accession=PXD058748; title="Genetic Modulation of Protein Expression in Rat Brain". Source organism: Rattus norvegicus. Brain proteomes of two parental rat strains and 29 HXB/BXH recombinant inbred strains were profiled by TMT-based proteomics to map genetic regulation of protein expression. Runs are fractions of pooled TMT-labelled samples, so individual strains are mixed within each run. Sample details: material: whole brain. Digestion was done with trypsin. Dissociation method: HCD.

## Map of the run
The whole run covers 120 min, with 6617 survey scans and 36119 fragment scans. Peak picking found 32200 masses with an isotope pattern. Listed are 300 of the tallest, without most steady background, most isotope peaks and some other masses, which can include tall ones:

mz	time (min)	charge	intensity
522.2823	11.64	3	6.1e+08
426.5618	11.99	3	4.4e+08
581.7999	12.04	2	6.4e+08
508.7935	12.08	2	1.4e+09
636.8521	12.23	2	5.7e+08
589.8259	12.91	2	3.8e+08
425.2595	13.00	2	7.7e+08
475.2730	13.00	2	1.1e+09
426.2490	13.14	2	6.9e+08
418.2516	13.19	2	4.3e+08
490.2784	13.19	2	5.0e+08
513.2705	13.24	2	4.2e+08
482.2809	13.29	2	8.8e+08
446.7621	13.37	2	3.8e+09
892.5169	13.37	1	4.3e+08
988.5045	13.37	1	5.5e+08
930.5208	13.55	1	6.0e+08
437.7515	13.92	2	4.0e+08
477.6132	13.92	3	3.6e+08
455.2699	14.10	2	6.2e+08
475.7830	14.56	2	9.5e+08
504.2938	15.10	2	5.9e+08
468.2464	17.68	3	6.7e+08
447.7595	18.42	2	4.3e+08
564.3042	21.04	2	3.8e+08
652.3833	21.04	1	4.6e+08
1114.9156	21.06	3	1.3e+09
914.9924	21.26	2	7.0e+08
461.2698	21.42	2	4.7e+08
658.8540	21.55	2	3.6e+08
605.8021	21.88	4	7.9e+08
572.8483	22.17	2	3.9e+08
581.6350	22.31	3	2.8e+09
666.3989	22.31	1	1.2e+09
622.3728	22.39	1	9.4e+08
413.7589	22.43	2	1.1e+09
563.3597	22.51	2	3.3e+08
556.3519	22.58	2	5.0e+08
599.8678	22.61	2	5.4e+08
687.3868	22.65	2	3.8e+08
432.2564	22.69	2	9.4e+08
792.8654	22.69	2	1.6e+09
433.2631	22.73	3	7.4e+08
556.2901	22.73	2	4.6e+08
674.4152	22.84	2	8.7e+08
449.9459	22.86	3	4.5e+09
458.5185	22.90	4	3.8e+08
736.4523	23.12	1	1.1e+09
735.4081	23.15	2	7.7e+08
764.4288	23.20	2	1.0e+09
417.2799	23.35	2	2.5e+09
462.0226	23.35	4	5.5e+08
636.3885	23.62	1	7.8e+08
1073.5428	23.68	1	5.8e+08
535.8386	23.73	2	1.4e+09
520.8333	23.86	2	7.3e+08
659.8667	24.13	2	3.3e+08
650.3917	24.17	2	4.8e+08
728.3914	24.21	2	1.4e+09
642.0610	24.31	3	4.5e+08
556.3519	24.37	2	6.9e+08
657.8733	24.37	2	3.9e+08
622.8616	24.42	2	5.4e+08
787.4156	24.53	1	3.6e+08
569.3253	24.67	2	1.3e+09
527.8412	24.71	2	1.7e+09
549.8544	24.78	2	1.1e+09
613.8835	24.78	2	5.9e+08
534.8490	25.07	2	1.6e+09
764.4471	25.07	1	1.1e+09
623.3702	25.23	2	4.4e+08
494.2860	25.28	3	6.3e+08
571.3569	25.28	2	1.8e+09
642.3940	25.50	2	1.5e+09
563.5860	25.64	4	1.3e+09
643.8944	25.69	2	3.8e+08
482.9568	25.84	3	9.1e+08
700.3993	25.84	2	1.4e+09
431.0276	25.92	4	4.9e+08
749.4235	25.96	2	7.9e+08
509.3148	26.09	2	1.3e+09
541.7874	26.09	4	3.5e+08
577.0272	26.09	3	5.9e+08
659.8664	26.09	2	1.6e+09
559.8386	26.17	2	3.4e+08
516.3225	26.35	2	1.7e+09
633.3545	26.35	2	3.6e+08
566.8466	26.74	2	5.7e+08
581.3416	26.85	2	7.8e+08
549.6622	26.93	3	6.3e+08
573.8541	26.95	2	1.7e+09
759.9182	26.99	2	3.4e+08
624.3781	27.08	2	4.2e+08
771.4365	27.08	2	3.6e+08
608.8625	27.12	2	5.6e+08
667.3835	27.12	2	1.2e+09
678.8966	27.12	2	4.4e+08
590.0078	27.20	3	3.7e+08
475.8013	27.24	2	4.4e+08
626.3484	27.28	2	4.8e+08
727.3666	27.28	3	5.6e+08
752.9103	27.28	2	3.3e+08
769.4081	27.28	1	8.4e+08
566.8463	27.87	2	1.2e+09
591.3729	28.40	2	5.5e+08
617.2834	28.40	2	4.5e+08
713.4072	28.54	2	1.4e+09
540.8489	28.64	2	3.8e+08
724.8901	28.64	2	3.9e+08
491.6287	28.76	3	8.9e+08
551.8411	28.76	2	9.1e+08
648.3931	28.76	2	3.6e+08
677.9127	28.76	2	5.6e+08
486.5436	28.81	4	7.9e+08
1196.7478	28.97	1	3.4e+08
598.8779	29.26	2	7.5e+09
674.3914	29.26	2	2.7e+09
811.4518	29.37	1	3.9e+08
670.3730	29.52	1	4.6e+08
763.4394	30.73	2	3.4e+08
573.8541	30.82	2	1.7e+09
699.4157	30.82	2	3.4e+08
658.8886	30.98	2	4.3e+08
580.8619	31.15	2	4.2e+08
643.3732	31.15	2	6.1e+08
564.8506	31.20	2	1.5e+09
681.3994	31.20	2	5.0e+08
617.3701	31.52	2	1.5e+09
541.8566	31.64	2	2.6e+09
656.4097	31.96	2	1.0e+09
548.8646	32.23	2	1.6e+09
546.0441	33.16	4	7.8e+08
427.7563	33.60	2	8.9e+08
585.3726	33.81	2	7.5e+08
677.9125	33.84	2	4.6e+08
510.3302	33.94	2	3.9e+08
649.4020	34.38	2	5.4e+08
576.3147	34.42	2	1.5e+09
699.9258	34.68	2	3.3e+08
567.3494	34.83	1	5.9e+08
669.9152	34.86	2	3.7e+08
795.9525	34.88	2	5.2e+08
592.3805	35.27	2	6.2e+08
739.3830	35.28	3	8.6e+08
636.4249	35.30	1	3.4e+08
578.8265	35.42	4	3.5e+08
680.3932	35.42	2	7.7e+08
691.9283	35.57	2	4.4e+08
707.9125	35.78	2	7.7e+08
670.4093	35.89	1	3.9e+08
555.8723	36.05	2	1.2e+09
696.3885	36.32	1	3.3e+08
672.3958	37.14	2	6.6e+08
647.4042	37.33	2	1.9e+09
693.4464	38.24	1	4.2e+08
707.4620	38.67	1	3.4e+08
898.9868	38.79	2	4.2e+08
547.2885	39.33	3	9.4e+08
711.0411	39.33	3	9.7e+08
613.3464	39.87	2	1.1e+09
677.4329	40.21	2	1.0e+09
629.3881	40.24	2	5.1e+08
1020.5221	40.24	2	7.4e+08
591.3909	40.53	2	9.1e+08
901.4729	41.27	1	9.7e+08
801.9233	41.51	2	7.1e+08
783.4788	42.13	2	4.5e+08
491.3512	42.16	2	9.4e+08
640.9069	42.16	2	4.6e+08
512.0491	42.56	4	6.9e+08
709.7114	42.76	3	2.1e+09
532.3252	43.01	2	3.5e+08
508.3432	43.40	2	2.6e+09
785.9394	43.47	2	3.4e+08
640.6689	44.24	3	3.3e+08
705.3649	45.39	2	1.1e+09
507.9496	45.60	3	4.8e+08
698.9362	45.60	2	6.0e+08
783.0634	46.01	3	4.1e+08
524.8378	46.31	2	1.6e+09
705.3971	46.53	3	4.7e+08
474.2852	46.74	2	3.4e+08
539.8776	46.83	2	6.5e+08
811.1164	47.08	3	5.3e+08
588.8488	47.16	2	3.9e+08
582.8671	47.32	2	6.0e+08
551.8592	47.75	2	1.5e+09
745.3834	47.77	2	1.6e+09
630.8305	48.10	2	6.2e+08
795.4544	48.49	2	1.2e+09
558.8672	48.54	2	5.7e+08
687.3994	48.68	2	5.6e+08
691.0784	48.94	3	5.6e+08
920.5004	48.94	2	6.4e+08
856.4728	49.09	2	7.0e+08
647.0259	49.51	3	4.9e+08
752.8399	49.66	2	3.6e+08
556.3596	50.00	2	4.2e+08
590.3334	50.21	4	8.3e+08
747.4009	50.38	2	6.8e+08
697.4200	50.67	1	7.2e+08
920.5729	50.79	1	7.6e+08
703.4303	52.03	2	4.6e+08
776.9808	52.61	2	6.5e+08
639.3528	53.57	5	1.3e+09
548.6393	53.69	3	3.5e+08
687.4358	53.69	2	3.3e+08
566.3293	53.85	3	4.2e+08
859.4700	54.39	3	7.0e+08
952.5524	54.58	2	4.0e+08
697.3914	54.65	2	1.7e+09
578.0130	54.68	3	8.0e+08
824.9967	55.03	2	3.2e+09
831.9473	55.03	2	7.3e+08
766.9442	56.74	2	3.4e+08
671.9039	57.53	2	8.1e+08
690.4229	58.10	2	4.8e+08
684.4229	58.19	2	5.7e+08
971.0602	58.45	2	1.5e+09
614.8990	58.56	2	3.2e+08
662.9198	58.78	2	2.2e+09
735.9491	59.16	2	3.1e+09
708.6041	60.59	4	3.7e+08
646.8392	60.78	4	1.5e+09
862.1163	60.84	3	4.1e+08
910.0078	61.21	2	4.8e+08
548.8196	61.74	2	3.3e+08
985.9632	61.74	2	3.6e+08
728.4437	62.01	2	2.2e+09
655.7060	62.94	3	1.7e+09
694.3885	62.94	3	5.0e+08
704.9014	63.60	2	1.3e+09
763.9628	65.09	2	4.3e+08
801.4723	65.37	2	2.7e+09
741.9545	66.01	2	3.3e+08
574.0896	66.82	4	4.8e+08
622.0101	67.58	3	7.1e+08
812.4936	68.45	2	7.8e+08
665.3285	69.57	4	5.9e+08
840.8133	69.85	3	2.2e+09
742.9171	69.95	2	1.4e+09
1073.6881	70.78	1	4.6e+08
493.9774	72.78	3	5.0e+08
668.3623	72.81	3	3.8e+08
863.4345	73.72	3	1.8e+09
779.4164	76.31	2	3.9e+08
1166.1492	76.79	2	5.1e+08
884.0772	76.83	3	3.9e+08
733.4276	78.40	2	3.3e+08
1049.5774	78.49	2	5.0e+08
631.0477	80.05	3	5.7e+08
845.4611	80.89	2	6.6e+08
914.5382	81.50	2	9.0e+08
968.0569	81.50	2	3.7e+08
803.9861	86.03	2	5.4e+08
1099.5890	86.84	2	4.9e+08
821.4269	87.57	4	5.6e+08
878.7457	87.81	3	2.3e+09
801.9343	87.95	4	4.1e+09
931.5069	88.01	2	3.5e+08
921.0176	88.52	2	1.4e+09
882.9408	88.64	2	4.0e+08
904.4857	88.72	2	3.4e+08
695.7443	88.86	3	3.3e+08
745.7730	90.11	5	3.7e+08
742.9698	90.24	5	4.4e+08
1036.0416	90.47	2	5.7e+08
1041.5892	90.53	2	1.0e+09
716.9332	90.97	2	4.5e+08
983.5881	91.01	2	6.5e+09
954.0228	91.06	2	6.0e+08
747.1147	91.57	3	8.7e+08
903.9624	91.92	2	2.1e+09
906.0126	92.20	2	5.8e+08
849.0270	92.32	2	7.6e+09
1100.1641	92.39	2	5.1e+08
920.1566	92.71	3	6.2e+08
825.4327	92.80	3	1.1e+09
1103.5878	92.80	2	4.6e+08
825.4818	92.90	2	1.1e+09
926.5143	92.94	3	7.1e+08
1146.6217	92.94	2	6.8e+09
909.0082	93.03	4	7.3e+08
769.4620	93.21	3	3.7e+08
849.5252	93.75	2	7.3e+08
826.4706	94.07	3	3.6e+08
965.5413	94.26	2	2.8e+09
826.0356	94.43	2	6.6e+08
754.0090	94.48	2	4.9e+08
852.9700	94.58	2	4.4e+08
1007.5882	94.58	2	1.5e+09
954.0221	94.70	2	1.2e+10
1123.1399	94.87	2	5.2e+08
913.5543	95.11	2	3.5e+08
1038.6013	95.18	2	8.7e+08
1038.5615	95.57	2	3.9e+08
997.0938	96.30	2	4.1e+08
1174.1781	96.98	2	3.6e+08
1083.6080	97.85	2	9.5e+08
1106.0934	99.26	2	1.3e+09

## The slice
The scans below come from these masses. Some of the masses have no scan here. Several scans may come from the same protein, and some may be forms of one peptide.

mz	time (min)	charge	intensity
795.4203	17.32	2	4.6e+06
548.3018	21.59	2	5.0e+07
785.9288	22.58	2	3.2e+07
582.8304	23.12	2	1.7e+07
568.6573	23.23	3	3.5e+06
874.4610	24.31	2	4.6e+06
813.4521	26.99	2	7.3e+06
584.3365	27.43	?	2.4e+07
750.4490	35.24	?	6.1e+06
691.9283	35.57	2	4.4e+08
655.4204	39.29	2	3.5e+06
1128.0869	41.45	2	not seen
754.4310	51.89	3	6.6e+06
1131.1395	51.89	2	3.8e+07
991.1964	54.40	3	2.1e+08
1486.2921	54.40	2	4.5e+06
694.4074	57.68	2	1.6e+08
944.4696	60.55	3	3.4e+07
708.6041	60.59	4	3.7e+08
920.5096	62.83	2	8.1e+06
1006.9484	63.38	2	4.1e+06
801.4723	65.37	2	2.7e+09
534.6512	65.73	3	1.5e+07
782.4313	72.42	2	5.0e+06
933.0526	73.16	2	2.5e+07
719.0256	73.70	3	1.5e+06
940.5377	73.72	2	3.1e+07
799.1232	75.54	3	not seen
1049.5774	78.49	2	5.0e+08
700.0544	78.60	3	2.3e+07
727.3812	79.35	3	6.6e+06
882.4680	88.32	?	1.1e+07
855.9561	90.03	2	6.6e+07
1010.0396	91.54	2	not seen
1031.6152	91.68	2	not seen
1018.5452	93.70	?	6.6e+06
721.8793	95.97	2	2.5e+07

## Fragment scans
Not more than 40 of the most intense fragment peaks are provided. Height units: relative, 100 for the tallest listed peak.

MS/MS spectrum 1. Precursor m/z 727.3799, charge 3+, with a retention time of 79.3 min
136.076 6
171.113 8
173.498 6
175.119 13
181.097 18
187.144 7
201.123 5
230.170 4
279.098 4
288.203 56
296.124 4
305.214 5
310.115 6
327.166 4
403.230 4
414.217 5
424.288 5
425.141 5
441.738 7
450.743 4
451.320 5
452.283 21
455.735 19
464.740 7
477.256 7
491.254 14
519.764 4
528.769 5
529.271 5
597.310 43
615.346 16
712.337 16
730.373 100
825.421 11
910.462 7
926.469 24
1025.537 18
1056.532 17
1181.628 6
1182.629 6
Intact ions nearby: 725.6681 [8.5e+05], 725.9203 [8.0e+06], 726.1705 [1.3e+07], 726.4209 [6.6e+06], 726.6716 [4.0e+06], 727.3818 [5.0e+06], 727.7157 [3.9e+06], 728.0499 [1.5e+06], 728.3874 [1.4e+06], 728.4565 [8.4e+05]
Proposed peptides:
1) [+304.2071]-FYDPTAGVVTLDGHDLR (0.99)
Source protein: Mitochondrial potassium channel ATP-binding subunit (Abcb8, Q5RKI8)
Peak annotations:
730.373	b3
288.203	y2
597.310	y5
926.469	y8
452.283	b1
1025.537	y9
1056.532	b7
615.346	b2
712.337	y6
175.119	y1
825.421	y7
910.462	b5-18
1182.629	y11 13C
1181.628	y11
310.115	internal DGH
136.076	imm Y
305.214	cleaved tag
425.141	internal DGHD
424.288	a1
201.123	internal VT
279.098	internal YD
327.166	internal PTAG
403.230	y3

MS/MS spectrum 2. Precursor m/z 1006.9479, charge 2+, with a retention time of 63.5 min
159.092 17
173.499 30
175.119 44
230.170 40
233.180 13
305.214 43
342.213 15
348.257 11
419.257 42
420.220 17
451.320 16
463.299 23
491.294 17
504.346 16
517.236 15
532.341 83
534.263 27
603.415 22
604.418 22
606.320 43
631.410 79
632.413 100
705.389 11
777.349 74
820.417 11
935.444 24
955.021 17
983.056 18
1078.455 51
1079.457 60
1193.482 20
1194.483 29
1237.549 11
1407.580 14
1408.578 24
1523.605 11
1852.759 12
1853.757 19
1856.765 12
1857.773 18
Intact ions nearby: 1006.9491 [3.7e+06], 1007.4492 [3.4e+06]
Proposed peptides:
1) [+304.2071]-WDVDDWDNENSSAR (0.99)
Source protein: Spectrin beta chain (Sptbn1, A6JQC5)
Peak annotations:
777.349	y7
1079.457	y9 13C
1078.455	y9
175.119	y1
606.320	b2
305.214	cleaved tag
1194.483	y10 13C
534.263	y5
935.444	b5
463.299	a1
1193.482	y10
491.294	b1
420.220	y4
159.092	imm W
517.236	y5-17
1407.580	y12
705.389	b3
820.417	b4

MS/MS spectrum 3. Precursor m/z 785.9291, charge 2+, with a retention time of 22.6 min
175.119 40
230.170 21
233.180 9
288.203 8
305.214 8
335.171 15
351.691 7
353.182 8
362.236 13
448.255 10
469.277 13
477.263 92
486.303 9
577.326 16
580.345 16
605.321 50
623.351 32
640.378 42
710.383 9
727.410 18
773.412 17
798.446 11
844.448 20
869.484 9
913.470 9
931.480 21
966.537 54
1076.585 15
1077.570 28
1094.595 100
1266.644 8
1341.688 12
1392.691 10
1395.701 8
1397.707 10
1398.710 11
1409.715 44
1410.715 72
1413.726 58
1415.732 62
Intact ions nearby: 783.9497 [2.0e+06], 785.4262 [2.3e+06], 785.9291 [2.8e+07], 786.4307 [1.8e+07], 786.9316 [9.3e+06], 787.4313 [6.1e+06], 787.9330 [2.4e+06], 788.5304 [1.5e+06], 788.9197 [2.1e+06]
Proposed peptides:
1) [+304.2071]-GDQPAASPGPTLR (0.99)
Source protein: SH3 and multiple ankyrin repeat domains protein 3 (Shank3, Q9JLU4)
Peak annotations:
1094.595	y11
477.263	b2
966.537	y10
605.321	b3
640.378	y6
175.119	y1
623.351	y6-17
1077.570	y11-17
931.480	b7
844.448	b6
727.410	y7
773.412	b5
577.326	a3
1076.585	y11-18
469.277	y4-17
362.236	b1
798.446	y8
913.470	b7-18
486.303	y4
710.383	y7-17
869.484	y9
288.203	y2
353.182	internal PGPT
305.214	cleaved tag

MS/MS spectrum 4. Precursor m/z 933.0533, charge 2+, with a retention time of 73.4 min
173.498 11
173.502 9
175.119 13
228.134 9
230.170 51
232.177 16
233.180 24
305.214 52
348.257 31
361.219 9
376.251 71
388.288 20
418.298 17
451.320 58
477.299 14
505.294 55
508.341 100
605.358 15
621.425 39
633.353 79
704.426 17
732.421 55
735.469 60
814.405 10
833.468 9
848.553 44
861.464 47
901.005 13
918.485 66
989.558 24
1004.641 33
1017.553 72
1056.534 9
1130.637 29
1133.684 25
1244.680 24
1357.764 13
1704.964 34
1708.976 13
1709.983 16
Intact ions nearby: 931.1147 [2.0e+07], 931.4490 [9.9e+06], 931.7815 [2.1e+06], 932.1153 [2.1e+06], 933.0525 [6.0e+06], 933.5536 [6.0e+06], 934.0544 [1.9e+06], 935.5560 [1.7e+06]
Proposed peptides:
1) [+304.2071]-AEQVEGVINLGK[+304.2071] (0.99)
Source protein: Spectrin alpha chain, erythrocytic 1 (Spta1, D4A678)
Peak annotations:
508.341	y2
633.353	b3
1017.553	b7
376.251	b1
918.485	b6
735.469	y4
451.320	y1
732.421	b4
505.294	b2
305.214	cleaved tag
861.464	b5
848.553	y5
621.425	y3
1004.641	y7
348.257	a1
1130.637	b8
1133.684	y8
1244.680	b9
989.558	a7
704.426	a4
605.358	a3
477.299	a2
1357.764	b10
833.468	a5
228.134	internal QV

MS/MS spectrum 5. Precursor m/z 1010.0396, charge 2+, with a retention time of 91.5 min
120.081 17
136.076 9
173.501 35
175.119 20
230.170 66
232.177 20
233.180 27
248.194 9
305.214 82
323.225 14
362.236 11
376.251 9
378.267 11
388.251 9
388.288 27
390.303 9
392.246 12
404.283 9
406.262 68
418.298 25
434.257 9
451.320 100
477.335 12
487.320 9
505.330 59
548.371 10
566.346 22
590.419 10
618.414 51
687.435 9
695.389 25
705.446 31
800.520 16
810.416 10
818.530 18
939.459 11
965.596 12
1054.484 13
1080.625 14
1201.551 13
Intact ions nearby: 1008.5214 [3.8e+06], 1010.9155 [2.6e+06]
Proposed peptides:
1) [+304.2071]-TVLSLFDEDEDK[+304.2071] (0.99)
Source protein: WASH complex subunit 2 (Washc2, Q80X08)
Peak annotations:
451.320	y1
305.214	cleaved tag
406.262	b1
505.330	b2
618.414	b3
705.446	b4
695.389	y3
566.346	y2
818.530	b5
120.081	imm F
800.520	b5-18
1080.625	b7
1201.551	y7
1054.484	y6
477.335	a2
965.596	b6
939.459	y5
378.267	a1
810.416	y4
590.419	a3
487.320	b2-18
687.435	b4-18

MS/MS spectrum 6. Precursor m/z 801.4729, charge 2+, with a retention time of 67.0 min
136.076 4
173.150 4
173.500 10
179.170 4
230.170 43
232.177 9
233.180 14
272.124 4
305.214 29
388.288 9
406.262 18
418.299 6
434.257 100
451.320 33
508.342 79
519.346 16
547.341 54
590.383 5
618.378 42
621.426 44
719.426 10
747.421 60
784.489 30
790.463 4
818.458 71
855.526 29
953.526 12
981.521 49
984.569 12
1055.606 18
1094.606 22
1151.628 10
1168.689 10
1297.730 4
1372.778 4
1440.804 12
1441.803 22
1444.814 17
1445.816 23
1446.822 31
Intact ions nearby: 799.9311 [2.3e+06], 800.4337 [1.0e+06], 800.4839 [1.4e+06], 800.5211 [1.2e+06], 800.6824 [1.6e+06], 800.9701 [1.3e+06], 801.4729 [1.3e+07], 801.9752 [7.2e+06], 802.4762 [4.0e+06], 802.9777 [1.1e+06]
Proposed peptides:
1) [+304.2071]-EIAEAYLGK[+304.2071] (0.99)
Source protein: Heat shock cognate 71 kDa protein (Hspa8, P63018)
Peak annotations:
434.257	b1
508.342	y2
818.458	b5
747.421	b4
547.341	b2
981.521	b6
621.426	y3
618.378	b3
451.320	y1
784.489	y4
855.526	y5
305.214	cleaved tag
1094.606	b7
406.262	a1
1055.606	y7
519.346	a2
984.569	y6
953.526	a6
1151.628	b8
1168.689	y8
719.426	a4
590.383	a3
790.463	a5
272.124	internal AEA
136.076	imm Y

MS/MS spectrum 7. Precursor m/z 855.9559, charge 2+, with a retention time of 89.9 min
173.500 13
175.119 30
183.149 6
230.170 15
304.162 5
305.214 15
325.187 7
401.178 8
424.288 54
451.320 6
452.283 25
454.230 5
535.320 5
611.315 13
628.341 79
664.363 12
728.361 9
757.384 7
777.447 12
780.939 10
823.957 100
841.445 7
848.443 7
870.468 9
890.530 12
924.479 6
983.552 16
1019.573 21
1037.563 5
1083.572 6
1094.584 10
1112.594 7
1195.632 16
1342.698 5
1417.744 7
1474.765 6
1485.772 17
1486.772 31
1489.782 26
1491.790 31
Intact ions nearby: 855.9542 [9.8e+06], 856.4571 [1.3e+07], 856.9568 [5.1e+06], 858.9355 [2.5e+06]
Proposed peptides:
1) [+304.2071]-FM[+15.9949]ELLEPLNER (0.99)
Source protein: Spectrin beta chain (Sptbn1, A6JQC5)
Peak annotations:
823.957	p-64^2
628.341	y5
424.288	a1
175.119	y1
452.283	b1
1019.573	b6-64
983.552	y8
1195.632	y10-64
305.214	cleaved tag
611.315	y5-17
664.363	b3-64
777.447	b4-64
890.530	b5-64
1094.584	y9-18
728.361	b3
870.468	y7
401.178	y3-17
1112.594	y9
757.384	y6
841.445	b4
325.187	internal PLN
1083.572	b6
454.230	internal EPLN
304.162	y2
535.320	b2-64

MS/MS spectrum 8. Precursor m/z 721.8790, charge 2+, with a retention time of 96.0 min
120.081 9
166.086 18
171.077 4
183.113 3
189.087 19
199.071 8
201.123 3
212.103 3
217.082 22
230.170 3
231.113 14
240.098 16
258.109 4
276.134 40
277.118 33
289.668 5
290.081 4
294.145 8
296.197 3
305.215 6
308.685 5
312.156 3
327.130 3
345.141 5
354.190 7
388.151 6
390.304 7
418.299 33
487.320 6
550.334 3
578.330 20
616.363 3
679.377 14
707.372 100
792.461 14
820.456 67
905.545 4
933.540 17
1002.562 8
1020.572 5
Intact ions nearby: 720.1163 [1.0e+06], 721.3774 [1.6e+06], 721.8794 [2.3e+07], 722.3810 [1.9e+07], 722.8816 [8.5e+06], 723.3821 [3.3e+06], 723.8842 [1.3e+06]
Proposed peptides:
1) [+304.2071]-LC[+57.0215]ELLSEQF (0.99)
Source protein: AP-2 complex subunit alpha-2 (Ap2a2, P18484)
Peak annotations:
707.372	b3
820.456	b4
276.134	y2-18
418.299	b1
277.118	y2-17
217.082	internal SE
578.330	b2
189.087	internal SE-28
166.086	y1
933.540	b5
240.098	internal EQ-18
792.461	a4
679.377	a3
120.081	imm F
294.145	y2
199.071	internal SE-18
1002.562	b6-18
390.304	a1
305.215	cleaved tag
345.141	internal SEQ
1020.572	b6
258.109	internal EQ
290.081	internal C[+57.0215]E
905.545	a5
183.113	internal LS-18
327.130	internal SEQ-18
201.123	internal LS
550.334	a2

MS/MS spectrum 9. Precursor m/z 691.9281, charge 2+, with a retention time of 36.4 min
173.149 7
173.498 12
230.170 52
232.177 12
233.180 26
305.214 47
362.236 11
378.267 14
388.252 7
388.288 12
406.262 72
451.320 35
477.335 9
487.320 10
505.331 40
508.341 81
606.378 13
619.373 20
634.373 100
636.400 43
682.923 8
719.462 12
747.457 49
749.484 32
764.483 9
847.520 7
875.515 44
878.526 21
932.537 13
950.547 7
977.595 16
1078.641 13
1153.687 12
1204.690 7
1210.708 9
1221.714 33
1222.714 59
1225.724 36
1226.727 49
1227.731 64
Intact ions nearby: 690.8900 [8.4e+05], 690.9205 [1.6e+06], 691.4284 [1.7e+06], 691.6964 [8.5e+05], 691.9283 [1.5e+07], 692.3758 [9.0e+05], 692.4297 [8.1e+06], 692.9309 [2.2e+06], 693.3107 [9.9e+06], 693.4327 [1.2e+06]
Proposed peptides:
1) [+304.2071]-TVELQGK[+304.2071] (0.99)
Source protein: Ras-related protein Rab-10 (Rab10, P35281)
Peak annotations:
634.373	b3
508.341	y2
406.262	b1
747.457	b4
305.214	cleaved tag
875.515	b5
636.400	y3
505.331	b2
451.320	y1
749.484	y4
878.526	y5
619.373	y3-17
977.595	y6
378.267	a1
932.537	b6
606.378	a3
719.462	a4
487.320	b2-18
477.335	a2
682.923	p-18^2
847.520	a5

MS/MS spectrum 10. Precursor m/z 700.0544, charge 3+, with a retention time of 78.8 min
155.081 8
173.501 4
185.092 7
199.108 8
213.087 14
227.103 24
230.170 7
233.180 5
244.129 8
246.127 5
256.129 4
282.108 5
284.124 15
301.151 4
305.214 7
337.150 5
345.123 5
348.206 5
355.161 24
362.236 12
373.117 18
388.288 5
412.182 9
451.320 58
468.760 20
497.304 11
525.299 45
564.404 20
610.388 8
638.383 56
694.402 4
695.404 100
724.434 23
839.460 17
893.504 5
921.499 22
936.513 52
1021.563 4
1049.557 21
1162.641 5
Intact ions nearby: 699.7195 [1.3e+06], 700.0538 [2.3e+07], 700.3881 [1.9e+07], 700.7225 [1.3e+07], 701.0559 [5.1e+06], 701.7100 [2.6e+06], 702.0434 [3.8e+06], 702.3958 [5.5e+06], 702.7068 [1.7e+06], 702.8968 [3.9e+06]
Proposed peptides:
1) [+304.2071]-GYLGPEQLPDC[+57.0215]LK[+304.2071] (0.99)
Source protein: Malate dehydrogenase, mitochondrial (Mdh2, P04636)
Peak annotations:
695.404	b4
451.320	y1
638.383	b3
936.513	y5
525.299	b2
227.103	internal PE
355.161	internal PEQ
724.434	y3
921.499	b6
1049.557	b7
468.760	y5^2
564.404	y2
373.117	internal PDC[+57.0215]
839.460	y4
284.124	internal GPE
213.087	internal PD
362.236	b1
497.304	a2
412.182	internal GPEQ
610.388	a3
199.108	internal PE-28
155.081	internal GP
185.092	internal PD-28
305.214	cleaved tag
337.150	internal PEQ-18
893.504	a6
1162.641	b8
1021.563	a7

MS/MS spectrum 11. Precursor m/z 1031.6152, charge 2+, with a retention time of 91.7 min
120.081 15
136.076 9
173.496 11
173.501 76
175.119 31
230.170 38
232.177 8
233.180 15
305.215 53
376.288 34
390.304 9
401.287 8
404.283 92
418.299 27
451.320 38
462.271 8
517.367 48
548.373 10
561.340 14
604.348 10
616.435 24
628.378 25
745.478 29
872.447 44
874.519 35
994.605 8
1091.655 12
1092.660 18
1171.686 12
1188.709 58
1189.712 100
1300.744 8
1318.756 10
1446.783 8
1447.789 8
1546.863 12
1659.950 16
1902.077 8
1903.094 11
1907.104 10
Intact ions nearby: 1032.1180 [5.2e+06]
Proposed peptides:
1) [+304.2071]-VLVEEPPPGLVPGVSIR (0.99)
Source protein: ATP-binding cassette sub-family A member 7 (Abca7, Q7TNJ2)
Peak annotations:
404.283	b1
1188.709	y12
305.215	cleaved tag
517.367	b2
874.519	b5
376.288	a1
175.119	y1
745.478	b4
628.378	y6
616.435	b3
561.340	internal PPPGLV
1171.686	y12-17
1091.655	y11
462.271	internal PPPGL
994.605	y10
1447.789	y14 13C
1446.783	y14

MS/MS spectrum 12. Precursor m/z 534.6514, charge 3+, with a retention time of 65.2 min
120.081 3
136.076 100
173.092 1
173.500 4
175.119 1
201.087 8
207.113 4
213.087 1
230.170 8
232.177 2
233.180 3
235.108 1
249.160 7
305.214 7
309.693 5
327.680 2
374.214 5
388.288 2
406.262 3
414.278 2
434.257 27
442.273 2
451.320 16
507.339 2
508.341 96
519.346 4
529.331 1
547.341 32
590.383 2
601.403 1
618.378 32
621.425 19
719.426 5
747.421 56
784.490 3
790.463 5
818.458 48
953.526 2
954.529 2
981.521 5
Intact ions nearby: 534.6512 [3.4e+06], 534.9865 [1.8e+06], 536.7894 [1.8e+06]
Same neutral mass as scan 6, in a different charge state, but 2 min earlier. The peaks in common include that scan's b3, b4, b5, b6, y1, y2, y3 and y4.
Proposed peptides:
1) [+304.2071]-EIAEAYLGK[+304.2071] (0.99)
Source protein: Heat shock cognate 71 kDa protein (Hspa8, P63018)
Peak annotations:
136.076	imm Y
508.341	y2
747.421	b4
818.458	b5
547.341	b2
618.378	b3
434.257	b1
621.425	y3
451.320	y1
201.087	internal AE
305.214	cleaved tag
981.521	b6
719.426	a4
790.463	a5
207.113	internal AY-28
519.346	a2
406.262	a1
784.490	y4
954.529	a6 13C
953.526	a6
590.383	a3
173.092	internal AE-28
529.331	b2-18
235.108	internal AY

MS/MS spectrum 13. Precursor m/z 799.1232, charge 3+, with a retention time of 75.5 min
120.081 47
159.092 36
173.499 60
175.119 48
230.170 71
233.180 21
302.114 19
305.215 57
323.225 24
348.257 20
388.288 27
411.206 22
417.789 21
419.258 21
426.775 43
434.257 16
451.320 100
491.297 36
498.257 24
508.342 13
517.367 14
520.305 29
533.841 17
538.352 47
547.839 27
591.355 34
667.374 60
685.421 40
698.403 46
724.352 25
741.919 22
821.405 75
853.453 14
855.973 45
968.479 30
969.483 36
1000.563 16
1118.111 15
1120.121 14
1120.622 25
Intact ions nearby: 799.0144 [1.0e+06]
Proposed peptides:
1) [+304.2071]-K[+304.2071]DEISVDSLDFSK[+304.2071] (0.99)
Source protein: Serine/threonine-protein phosphatase 2A 55 kDa regulatory subunit B beta isoform (Ppp2r2b, P36877)
Peak annotations:
451.320	y1
821.405	y12-17^2
305.215	cleaved tag
538.352	y2
120.081	imm F
698.403	b7^2
855.973	b10^2
426.775	b2^2
685.421	y3
491.297	b3^2
591.355	b5^2
547.839	b4^2
741.919	b8^2
1000.563	y6

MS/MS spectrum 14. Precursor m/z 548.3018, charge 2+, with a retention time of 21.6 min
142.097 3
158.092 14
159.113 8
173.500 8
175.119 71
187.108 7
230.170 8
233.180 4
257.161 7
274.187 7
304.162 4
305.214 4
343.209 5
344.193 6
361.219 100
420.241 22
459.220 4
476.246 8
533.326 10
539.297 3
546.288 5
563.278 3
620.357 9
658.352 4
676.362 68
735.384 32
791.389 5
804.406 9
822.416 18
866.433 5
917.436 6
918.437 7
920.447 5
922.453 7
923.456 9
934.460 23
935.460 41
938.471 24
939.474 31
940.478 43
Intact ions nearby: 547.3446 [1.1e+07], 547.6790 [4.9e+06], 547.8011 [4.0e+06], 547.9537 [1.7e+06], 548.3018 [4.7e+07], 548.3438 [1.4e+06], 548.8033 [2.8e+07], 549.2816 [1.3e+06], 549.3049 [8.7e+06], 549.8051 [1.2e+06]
Proposed peptides:
1) [+304.2071]-DLSDSVR (0.99)
Source protein: Electroneutral sodium bicarbonate exchanger 1 (Slc4a8, Q6RVG2)
Peak annotations:
361.219	y3
175.119	y1
676.362	y6
735.384	b4
420.241	b1
822.416	b5
158.092	y1-17
533.326	b2
804.406	b5-18
620.357	b3
159.113	internal SV-28
476.246	y4
257.161	y2-17
187.108	internal SV
274.187	y2
344.193	y3-17
343.209	y3-18
658.352	y6-18
459.220	y4-17
305.214	cleaved tag
563.278	y5
539.297	p-18^2

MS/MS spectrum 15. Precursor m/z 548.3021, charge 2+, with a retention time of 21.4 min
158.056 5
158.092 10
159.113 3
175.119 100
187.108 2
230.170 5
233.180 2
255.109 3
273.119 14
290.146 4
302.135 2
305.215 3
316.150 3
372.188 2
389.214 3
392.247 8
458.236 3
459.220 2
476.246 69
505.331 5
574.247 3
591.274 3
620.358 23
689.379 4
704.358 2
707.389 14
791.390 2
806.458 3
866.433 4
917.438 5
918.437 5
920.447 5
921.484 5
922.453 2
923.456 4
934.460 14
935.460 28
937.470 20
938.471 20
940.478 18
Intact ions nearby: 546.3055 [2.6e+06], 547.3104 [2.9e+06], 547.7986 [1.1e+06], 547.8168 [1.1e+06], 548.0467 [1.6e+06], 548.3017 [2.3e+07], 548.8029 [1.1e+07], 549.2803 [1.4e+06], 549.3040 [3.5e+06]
Proposed peptides:
1) [+304.2071]-SLDSVDR (0.99)
Source protein: Disks large-associated protein 3 (Dlgap3, P97838)
Peak annotations:
175.119	y1
476.246	y4
620.358	b3
273.119	y2-17
707.389	b4
158.092	y1-17
392.247	b1
921.484	b6
505.331	b2
290.146	y2
689.379	b4-18
458.236	y4-18
316.150	internal LDS
389.214	y3
305.215	cleaved tag
159.113	internal SV-28
574.247	y5-17
591.274	y5
806.458	b5
459.220	y4-17
704.358	y6
372.188	y3-17
302.135	internal DSV
187.108	internal SV

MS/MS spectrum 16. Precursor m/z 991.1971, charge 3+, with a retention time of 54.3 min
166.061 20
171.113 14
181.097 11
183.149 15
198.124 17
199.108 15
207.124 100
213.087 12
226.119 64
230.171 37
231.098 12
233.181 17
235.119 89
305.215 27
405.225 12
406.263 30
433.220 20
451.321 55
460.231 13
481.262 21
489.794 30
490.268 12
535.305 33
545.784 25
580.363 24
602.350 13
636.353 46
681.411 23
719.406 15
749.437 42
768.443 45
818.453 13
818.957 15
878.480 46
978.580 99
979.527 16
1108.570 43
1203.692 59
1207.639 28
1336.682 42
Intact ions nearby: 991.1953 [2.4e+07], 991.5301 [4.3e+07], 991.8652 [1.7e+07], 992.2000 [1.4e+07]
Proposed peptides:
1) [+304.2071]-TETIETEVEPTPHPQPLSTEK[+304.2071] (0.99)
Source protein: Erythrocyte membrane protein band 4.1-like 3 (Epb41l3, A6KF70)
Peak annotations:
207.124	internal PH-28
978.580	y6
235.119	internal PH
226.119	internal PQ
1203.692	y8
451.321	y1
636.353	b3
878.480	b5
768.443	y4
1108.570	b7
1336.682	b9
749.437	b4
535.305	b2
489.794	y6^2
406.263	b1
1207.639	b8
305.215	cleaved tag
580.363	y2
681.411	y3
433.220	internal PTPH
198.124	internal PQ-28
979.527	b6
719.406	y10^2
199.108	internal PT
818.957	y12^2 13C
171.113	internal PT-28
818.453	y12^2
602.350	y8^2
460.231	internal PHPQ
213.087	internal ET-18
231.098	internal ET
181.097	internal PT-18

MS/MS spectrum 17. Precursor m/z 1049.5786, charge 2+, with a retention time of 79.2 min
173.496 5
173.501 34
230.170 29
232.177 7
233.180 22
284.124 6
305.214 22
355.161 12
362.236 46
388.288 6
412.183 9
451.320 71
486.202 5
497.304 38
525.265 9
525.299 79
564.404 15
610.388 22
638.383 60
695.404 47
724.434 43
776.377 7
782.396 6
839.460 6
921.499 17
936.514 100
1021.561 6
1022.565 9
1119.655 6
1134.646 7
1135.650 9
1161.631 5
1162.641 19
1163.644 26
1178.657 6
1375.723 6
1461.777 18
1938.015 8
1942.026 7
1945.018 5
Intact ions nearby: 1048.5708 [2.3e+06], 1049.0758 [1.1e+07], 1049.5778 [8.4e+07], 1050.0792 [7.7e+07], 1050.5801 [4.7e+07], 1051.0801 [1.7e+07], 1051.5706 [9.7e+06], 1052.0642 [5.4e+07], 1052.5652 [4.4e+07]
Same neutral mass as scan 10, in a different charge state and at about the same time. Recurring here: scan 10's b4, b6, b8, y1, y2, y3, y4 and y5.
Proposed peptides:
1) [+304.2071]-GYLGPEQLPDC[+57.0215]LK[+304.2071] (0.99)
Source protein: Malate dehydrogenase, mitochondrial (Mdh2, P04636)
Peak annotations:
936.514	y5
525.299	b2
451.320	y1
638.383	b3
695.404	b4
362.236	b1
724.434	y3
497.304	a2
1163.644	b8 13C
305.214	cleaved tag
610.388	a3
1162.641	b8
921.499	b6
564.404	y2
355.161	internal PEQ
1135.650	a8 13C
412.183	internal GPEQ
1134.646	a8
284.124	internal GPE
839.460	y4
486.202	internal LPDC[+57.0215]

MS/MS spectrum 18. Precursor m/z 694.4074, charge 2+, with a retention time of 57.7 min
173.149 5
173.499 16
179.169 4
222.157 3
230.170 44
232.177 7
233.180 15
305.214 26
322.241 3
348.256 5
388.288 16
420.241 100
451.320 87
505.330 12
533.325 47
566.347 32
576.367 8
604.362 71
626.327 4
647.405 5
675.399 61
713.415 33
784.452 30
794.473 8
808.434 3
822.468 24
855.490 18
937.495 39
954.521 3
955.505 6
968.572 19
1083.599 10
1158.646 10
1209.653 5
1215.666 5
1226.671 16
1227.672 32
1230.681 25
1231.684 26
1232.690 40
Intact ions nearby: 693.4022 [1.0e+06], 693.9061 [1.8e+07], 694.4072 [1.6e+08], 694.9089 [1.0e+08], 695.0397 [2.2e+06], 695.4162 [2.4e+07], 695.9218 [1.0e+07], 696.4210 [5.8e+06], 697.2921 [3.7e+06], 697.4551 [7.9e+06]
Proposed peptides:
1) [+304.2071]-DLAAFDK[+304.2071] (0.99)
Source protein: Leukotriene A-4 hydrolase (Lta4h, P30349)
Peak annotations:
420.241	b1
451.320	y1
604.362	b3
675.399	b4
533.325	b2
937.495	b6
713.415	y3
566.347	y2
784.452	y4
305.214	cleaved tag
822.468	b5
968.572	y6
855.490	y5
505.330	a2
794.473	a5
576.367	a3
647.405	a4

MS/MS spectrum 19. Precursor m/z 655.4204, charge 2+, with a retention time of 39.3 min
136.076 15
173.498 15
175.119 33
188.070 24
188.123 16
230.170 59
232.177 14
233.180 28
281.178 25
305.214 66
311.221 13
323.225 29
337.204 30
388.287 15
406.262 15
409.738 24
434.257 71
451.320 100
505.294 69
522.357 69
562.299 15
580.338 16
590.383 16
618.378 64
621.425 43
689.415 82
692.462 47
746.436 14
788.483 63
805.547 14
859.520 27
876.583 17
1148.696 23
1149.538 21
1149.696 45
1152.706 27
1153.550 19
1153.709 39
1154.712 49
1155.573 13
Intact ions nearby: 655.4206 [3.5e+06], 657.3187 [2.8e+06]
Proposed peptides:
1) [+304.2071]-EAIAVAK[+304.2071] (0.99)
Source protein: Gem-associated protein 5 (Gemin5, D3ZGD0)
Peak annotations:
451.320	y1
689.415	b4
434.257	b1
522.357	y2
505.294	b2
305.214	cleaved tag
618.378	b3
788.483	b5
692.462	y4
621.425	y3
859.520	b6
876.583	y6
590.383	a3
406.262	a1
805.547	y5

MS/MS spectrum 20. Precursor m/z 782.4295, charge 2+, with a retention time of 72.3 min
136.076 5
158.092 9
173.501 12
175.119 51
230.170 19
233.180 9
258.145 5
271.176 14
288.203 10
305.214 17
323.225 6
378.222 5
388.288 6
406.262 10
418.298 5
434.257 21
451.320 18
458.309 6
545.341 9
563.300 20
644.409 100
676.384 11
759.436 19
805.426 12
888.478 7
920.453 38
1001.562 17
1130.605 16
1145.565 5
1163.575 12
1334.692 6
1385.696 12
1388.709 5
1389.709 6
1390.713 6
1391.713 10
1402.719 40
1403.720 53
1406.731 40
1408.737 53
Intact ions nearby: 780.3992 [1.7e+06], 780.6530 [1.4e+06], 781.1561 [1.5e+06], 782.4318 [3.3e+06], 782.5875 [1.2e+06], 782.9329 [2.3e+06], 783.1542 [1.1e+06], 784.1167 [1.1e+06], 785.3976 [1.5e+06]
Proposed peptides:
1) [+304.2071]-EEIEDVSGILR (0.99)
Source protein: Guanylate cyclase soluble subunit alpha-2 (Gucy1a2, Q9WVI4)
Peak annotations:
644.409	y6
175.119	y1
920.453	b5
434.257	b1
563.300	b2
759.436	y7
305.214	cleaved tag
1001.562	y9
1130.605	y10
271.176	y2-17
1163.575	b8
805.426	b4
676.384	b3
288.203	y2
406.262	a1
545.341	y5
158.092	y1-17
888.478	y8
458.309	y4
258.145	internal SGI
1145.565	b8-18

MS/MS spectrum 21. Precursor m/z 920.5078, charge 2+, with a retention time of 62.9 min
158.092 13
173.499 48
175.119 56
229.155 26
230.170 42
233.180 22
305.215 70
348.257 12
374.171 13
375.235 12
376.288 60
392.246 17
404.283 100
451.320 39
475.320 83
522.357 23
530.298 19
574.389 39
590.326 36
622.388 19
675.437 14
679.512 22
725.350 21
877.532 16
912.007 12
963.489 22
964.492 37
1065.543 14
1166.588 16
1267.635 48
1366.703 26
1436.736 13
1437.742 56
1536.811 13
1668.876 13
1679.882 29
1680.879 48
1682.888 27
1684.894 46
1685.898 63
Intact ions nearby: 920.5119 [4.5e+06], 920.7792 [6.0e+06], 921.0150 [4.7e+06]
Proposed peptides:
1) [+304.2071]-VAVTTTPFENTSIR (0.99)
Source protein: Microtubule-associated serine/threonine-protein kinase 1 (Mast1, Q810W7)
Peak annotations:
404.283	b1
475.320	b2
305.215	cleaved tag
376.288	a1
175.119	y1
574.389	b3
590.326	y5
963.489	y8
877.532	b6
675.437	b4
1436.736	y13
374.171	internal PFE
158.092	y1-17
375.235	y3

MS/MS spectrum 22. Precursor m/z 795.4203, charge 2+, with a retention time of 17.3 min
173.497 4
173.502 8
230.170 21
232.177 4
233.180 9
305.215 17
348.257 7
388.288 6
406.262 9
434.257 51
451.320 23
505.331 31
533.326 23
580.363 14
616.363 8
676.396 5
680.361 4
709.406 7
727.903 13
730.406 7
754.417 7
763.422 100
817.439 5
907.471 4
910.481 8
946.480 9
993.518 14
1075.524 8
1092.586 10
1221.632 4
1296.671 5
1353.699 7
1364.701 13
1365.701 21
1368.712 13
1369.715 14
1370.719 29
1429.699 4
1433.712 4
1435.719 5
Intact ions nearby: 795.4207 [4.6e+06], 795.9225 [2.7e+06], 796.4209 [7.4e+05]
Proposed peptides:
1) [+304.2071]-EVM[+15.9949]NSEEK[+304.2071] (0.99)
Source protein: Mitogen-activated protein kinase 10 (Mapk10, P49187)
Peak annotations:
763.422	p-64^2
434.257	b1
505.331	a2
533.326	b2
451.320	y1
305.215	cleaved tag
580.363	y2
993.518	y6-64
1092.586	y7-64
406.262	a1
946.480	b6-64
1075.524	b7-64
616.363	b3-64
910.481	y5
709.406	y3
730.406	b4-64
817.439	b5-64
680.361	b3

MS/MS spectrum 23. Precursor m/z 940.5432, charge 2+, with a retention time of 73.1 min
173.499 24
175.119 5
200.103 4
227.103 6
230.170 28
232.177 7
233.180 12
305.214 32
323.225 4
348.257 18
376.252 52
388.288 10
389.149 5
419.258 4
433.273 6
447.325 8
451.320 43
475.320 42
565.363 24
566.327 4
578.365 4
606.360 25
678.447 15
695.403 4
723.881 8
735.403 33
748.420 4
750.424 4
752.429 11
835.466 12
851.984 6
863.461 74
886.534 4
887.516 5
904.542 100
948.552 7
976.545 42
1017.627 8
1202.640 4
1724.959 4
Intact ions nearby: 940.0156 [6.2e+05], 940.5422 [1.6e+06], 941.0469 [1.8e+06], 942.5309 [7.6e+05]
Proposed peptides:
1) [+304.2071]-AVMEQIPEINK[+304.2071] (0.99)
Source protein: Exportin-5 (Xpo5, A0A8I6AKL8)
Peak annotations:
904.542	y5
863.461	b5
376.252	b1
451.320	y1
976.545	b6
475.320	b2
735.403	b4
305.214	cleaved tag
606.360	b3
565.363	y2
348.257	a1
678.447	y3
835.466	a5
447.325	a2
1017.627	y6
948.552	a6
227.103	internal PE
389.149	internal MEQ
887.516	y5-17
578.365	a3
1202.640	b8
886.534	y5-18

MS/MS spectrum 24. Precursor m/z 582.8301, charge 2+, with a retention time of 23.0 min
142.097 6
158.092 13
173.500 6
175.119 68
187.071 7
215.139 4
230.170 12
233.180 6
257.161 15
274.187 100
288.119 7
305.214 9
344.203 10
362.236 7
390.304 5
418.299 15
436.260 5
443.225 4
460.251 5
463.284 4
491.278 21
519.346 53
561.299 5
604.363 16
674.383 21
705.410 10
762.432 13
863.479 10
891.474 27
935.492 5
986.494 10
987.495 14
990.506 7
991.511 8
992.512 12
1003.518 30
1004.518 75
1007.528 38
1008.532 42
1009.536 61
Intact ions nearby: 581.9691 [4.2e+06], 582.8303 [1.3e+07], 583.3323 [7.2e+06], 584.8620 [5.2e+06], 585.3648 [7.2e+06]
Proposed peptides:
1) [+304.2071]-GEITGEVR (0.60)
2) [+304.2071]-GELTGEVR (0.40)
Leucine and isoleucine cannot be told apart here.
Source protein: Filamin A (Flna, A0A8I5ZV49)
Peak annotations, assuming the first:
274.187	y2
175.119	y1
891.474	b6
491.278	b2
674.383	y6
604.363	b3
257.161	y2-17
158.092	y1-17
762.432	b5
705.410	b4
863.479	a6
305.214	cleaved tag
288.119	internal TGE
362.236	b1
187.071	internal GE
460.251	y4
561.299	y5
443.225	y4-17
463.284	a2
215.139	internal IT

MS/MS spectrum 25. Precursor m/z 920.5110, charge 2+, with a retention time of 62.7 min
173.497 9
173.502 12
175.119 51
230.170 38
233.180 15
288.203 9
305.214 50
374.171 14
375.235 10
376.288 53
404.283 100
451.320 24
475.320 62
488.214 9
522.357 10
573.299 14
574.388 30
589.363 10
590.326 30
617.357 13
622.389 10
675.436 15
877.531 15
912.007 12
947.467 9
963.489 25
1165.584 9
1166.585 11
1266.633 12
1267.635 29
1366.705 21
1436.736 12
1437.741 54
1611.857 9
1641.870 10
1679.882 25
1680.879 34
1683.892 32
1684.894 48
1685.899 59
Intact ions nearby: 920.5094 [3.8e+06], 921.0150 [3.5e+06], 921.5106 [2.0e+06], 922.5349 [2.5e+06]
Same precursor as scan 21 and at about the same time. The peaks in common include that scan's b3, b4, b6, y1, y3, y5, y8 and y13.
Proposed peptides:
1) [+304.2071]-VAVTTTPFENTSIR (0.99)
Source protein: Microtubule-associated serine/threonine-protein kinase 1 (Mast1, Q810W7)
Peak annotations:
404.283	b1
475.320	b2
376.288	a1
175.119	y1
305.214	cleaved tag
590.326	y5
574.388	b3
963.489	y8
877.531	b6
675.436	b4
573.299	y5-17
374.171	internal PFE
1266.633	y11
1436.736	y13
1166.585	y10 13C
375.235	y3
1165.584	y10
288.203	y2
488.214	internal PFEN

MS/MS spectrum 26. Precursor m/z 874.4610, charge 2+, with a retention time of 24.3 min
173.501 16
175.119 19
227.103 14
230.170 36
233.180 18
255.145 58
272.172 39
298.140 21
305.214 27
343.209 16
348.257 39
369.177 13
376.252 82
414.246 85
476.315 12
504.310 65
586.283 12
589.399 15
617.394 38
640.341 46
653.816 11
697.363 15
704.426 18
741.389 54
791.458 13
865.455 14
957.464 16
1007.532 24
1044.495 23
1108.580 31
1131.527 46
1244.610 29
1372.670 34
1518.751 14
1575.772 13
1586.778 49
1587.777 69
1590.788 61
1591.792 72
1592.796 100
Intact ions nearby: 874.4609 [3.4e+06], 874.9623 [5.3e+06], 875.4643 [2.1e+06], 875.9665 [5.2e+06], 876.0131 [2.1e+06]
Proposed peptides:
1) [+304.2071]-AQLSSSETPEAAPR (0.99)
Source protein: Pleckstrin homology domain containing O2 (Plekho2, D3Z9K4)
Peak annotations:
414.246	y4
376.252	b1
504.310	b2
255.145	y2-17
741.389	y7
640.341	y6
1131.527	y11
272.172	y2
348.257	a1
617.394	b3
1372.670	y13
1108.580	b8
1244.610	y12
305.214	cleaved tag
1007.532	b7
1044.495	y10
298.140	internal PEA
175.119	y1
704.426	b4
343.209	y3
957.464	y9
589.399	a3
865.455	p-18^2
227.103	internal PE
791.458	b5
369.177	internal PEAA
476.315	a2

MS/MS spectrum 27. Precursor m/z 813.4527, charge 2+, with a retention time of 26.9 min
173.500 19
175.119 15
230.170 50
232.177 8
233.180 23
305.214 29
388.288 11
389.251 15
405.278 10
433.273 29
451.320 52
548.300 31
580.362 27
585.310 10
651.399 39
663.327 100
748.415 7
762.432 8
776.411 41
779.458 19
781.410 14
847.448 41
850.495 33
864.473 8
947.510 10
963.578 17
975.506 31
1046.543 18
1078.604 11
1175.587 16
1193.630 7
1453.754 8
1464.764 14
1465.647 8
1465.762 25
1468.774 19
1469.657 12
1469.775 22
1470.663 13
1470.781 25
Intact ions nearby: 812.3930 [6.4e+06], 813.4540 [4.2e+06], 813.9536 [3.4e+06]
Proposed peptides:
1) [+304.2071]-QDDIAQAEK[+304.2071] (0.99)
Source protein: ubiquitinyl hydrolase 1 (Otud7a, A0ABK0LYK0)
Peak annotations:
663.327	b3
451.320	y1
776.411	b4
847.448	b5
651.399	y3
850.495	y5
548.300	b2
975.506	b6
433.273	b1
305.214	cleaved tag
580.362	y2
779.458	y4
1046.543	b7
963.578	y6
1175.587	b8
1078.604	y7
947.510	a6
405.278	a1
762.432	y4-17
1193.630	y8
748.415	a4

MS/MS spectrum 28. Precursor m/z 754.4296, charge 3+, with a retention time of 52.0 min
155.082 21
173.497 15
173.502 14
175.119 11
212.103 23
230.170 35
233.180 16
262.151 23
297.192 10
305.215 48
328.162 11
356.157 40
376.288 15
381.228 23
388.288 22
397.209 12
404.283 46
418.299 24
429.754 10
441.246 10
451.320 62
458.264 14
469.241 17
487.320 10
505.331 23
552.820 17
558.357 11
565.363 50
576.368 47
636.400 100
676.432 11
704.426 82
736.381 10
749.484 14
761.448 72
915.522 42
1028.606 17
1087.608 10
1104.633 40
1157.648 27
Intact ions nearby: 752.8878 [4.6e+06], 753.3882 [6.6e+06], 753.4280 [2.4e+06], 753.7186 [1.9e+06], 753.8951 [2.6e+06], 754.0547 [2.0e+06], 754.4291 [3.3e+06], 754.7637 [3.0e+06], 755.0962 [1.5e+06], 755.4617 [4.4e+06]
Proposed peptides:
1) [+304.2071]-VTAQGPGLEPSGNIANK[+304.2071] (0.99)
Source protein: Filamin A (Flna, A0A8I5ZV49)
Peak annotations:
636.400	y3
704.426	b4
761.448	b5
451.320	y1
565.363	y2
305.215	cleaved tag
576.368	b3
404.283	b1
915.522	b7
356.157	internal PSGN
1104.633	y8
1157.648	b9
212.103	internal GPG
505.331	b2
155.082	internal GP
552.820	y8^2
1028.606	b8
469.241	internal PSGNI
376.288	a1
749.484	y4
397.209	internal PGLE
558.357	b3-18
676.432	a4
487.320	b2-18
1087.608	y8-17

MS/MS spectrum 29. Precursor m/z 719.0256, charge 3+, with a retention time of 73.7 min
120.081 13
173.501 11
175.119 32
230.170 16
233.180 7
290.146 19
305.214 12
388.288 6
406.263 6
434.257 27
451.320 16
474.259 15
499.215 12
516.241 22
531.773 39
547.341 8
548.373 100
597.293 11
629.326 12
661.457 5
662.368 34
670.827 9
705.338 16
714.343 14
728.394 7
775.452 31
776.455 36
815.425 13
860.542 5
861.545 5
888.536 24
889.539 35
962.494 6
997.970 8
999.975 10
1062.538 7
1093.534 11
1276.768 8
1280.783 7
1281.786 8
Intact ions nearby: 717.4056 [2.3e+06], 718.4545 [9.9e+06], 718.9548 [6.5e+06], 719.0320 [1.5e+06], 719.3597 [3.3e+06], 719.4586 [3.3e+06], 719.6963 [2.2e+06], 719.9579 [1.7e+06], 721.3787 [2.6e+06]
Proposed peptides:
1) [+304.2071]-RLEEDDMFSVLPEDR (0.99)
Source protein: ATP-binding cassette subfamily C member 4 (Abcc4, F1M3J4)
Peak annotations:
531.773	b6^2
175.119	y1
516.241	y4
290.146	y2
705.338	b9-18^2
474.259	b5^2
714.343	b9^2
120.081	imm F
815.425	y7
305.214	cleaved tag
499.215	y4-17
629.326	y5
1093.534	y9
597.293	b7^2
670.827	b8^2
728.394	y6
1062.538	b6
962.494	y8

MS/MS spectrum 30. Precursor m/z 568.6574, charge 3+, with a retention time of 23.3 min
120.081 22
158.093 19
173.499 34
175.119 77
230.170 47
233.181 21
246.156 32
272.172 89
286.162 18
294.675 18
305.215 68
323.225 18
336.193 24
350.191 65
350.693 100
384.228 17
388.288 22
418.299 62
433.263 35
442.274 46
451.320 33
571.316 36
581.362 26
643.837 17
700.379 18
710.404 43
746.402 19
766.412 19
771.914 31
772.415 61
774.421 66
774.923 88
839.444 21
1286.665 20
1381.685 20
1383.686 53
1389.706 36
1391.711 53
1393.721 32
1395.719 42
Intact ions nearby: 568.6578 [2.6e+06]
Proposed peptides:
1) [+304.2071]-LYEEGSNK[+304.2071]R (0.99)
Source protein: Proteasome subunit alpha type-3 (Psma3, P18422)
Peak annotations:
175.119	y1
305.215	cleaved tag
418.299	b1
710.404	b3
433.263	y5^2
581.362	b2
839.444	b4
1286.665	y8
158.093	y1-17
643.837	y8^2

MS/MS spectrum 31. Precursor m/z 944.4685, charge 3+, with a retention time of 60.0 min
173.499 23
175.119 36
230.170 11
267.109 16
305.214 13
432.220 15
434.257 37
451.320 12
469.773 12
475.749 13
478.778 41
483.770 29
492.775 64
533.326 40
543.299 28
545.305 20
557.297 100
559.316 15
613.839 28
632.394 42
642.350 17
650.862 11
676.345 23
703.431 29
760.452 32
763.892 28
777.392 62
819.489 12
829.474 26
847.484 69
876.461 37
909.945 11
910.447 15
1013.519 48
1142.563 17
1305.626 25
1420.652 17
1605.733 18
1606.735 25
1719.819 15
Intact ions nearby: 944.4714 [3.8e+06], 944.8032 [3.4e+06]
Proposed peptides:
1) [+304.2071]-EVVAGSHELGQDYEHVTMLQER (0.99)
Source protein: Spectrin beta chain (Sptbn1, A6JQC5)
Peak annotations:
557.297	b8^2
847.484	b6
492.775	b7^2
777.392	y6
1013.519	y8
632.394	b3
533.326	b2
434.257	b1
876.461	y7
175.119	y1
760.452	b5
703.431	b4
483.770	b7-18^2
763.892	b12^2
613.839	b9^2
829.474	b6-18
1606.735	y13 13C
1305.626	y10
676.345	y5
545.305	y4
1605.733	y13
1142.563	y9
642.350	b10^2
1420.652	y11
267.109	internal HE
432.220	y3
910.447	b14^2 13C
305.214	cleaved tag
819.489	a6
909.945	b14^2

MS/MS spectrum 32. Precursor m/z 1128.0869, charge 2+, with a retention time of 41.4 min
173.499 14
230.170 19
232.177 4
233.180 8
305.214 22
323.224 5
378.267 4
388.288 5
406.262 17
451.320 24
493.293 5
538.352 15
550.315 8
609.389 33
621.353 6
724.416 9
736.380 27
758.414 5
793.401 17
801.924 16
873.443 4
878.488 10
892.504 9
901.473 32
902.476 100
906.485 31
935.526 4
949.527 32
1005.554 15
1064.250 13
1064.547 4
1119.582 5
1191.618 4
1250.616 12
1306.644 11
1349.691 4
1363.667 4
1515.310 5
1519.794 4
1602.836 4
Proposed peptides:
1) [+304.2071]-TSGADGLVGEDGPADASK[+304.2071] (0.99)
Source protein: Proline rich 12 (Prr12, A0A0G2K5M6)
Peak annotations:
609.389	y3
949.527	y7
906.485	b7
736.380	b5
451.320	y1
305.214	cleaved tag
406.262	b1
793.401	b6
538.352	y2
1005.554	b8
1250.616	y10
1306.644	b11
878.488	a7
724.416	y4
892.504	y6
550.315	b3
621.353	b4
1119.582	p-17^2
493.293	b2
1519.794	y13
1191.618	b10
1363.667	b12
378.267	a1
1064.547	y8
1349.691	y11

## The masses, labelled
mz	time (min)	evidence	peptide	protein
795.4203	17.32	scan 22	[+304.2071]-EVM[+15.9949]NSEEK[+304.2071]	Mapk10
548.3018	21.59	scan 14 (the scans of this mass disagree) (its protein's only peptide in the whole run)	[+304.2071]-DLSDSVR	Slc4a8 (rests on one peptide)
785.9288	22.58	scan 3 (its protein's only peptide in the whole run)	[+304.2071]-GDQPAASPGPTLR	Shank3 (rests on one peptide)
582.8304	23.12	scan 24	[+304.2071]-GEITGEVR (I or L uncertain)	Flna
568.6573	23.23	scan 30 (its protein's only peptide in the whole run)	[+304.2071]-LYEEGSNK[+304.2071]R	Psma3 (rests on one peptide)
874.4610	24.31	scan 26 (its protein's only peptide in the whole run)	[+304.2071]-AQLSSSETPEAAPR	Plekho2 (rests on one peptide)
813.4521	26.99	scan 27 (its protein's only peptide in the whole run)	[+304.2071]-QDDIAQAEK[+304.2071]	Otud7a (rests on one peptide)
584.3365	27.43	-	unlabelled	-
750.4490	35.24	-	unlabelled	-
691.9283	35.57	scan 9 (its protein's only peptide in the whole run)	[+304.2071]-TVELQGK[+304.2071]	Rab10 (rests on one peptide)
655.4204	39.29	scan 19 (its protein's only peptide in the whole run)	[+304.2071]-EAIAVAK[+304.2071]	Gemin5 (rests on one peptide)
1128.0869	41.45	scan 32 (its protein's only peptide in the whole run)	[+304.2071]-TSGADGLVGEDGPADASK[+304.2071]	Prr12 (rests on one peptide)
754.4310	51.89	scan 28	[+304.2071]-VTAQGPGLEPSGNIANK[+304.2071]	Flna
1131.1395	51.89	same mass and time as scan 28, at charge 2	[+304.2071]-VTAQGPGLEPSGNIANK[+304.2071]	Flna
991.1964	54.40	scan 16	[+304.2071]-TETIETEVEPTPHPQPLSTEK[+304.2071]	Epb41l3
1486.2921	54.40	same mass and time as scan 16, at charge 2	[+304.2071]-TETIETEVEPTPHPQPLSTEK[+304.2071]	Epb41l3
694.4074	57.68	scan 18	[+304.2071]-DLAAFDK[+304.2071]	Lta4h
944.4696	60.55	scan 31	[+304.2071]-EVVAGSHELGQDYEHVTMLQER	Sptbn1
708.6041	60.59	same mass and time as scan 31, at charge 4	[+304.2071]-EVVAGSHELGQDYEHVTMLQER	Sptbn1
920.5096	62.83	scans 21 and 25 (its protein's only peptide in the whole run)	[+304.2071]-VAVTTTPFENTSIR	Mast1 (rests on one peptide)
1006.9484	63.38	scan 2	[+304.2071]-WDVDDWDNENSSAR	Sptbn1
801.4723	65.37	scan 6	[+304.2071]-EIAEAYLGK[+304.2071]	Hspa8
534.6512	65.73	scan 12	[+304.2071]-EIAEAYLGK[+304.2071]	Hspa8
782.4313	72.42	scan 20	[+304.2071]-EEIEDVSGILR	Gucy1a2
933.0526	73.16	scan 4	[+304.2071]-AEQVEGVINLGK[+304.2071]	Spta1
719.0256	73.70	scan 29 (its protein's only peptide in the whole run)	[+304.2071]-RLEEDDMFSVLPEDR	Abcc4 (rests on one peptide)
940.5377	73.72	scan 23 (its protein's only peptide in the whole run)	[+304.2071]-AVMEQIPEINK[+304.2071]	Xpo5 (rests on one peptide)
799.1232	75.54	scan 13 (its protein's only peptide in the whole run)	[+304.2071]-K[+304.2071]DEISVDSLDFSK[+304.2071]	Ppp2r2b (rests on one peptide)
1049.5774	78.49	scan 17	[+304.2071]-GYLGPEQLPDC[+57.0215]LK[+304.2071]	Mdh2
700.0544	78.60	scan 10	[+304.2071]-GYLGPEQLPDC[+57.0215]LK[+304.2071]	Mdh2
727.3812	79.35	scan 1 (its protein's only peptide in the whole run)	[+304.2071]-FYDPTAGVVTLDGHDLR	Abcb8 (rests on one peptide)
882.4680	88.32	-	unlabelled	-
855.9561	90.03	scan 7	[+304.2071]-FM[+15.9949]ELLEPLNER	Sptbn1
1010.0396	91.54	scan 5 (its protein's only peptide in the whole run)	[+304.2071]-TVLSLFDEDEDK[+304.2071]	Washc2 (rests on one peptide)
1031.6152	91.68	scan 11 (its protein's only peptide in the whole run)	[+304.2071]-VLVEEPPPGLVPGVSIR	Abca7 (rests on one peptide)
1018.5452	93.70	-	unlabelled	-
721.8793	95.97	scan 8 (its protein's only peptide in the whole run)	[+304.2071]-LC[+57.0215]ELLSEQF	Ap2a2 (rests on one peptide)

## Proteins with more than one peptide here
- Scans 2, 7 and 31: 3 peptides of Spectrin beta chain (Sptbn1, A6JQC5). These scans cover residues 25-38, 1467-1477 and 1718-1739 of its 2363 residues.
- Scans 24 and 28: 2 peptides of Filamin A (Flna, A0A8I5ZV49). These scans cover residues 384-400 and 1802-1809 of its 2647 residues.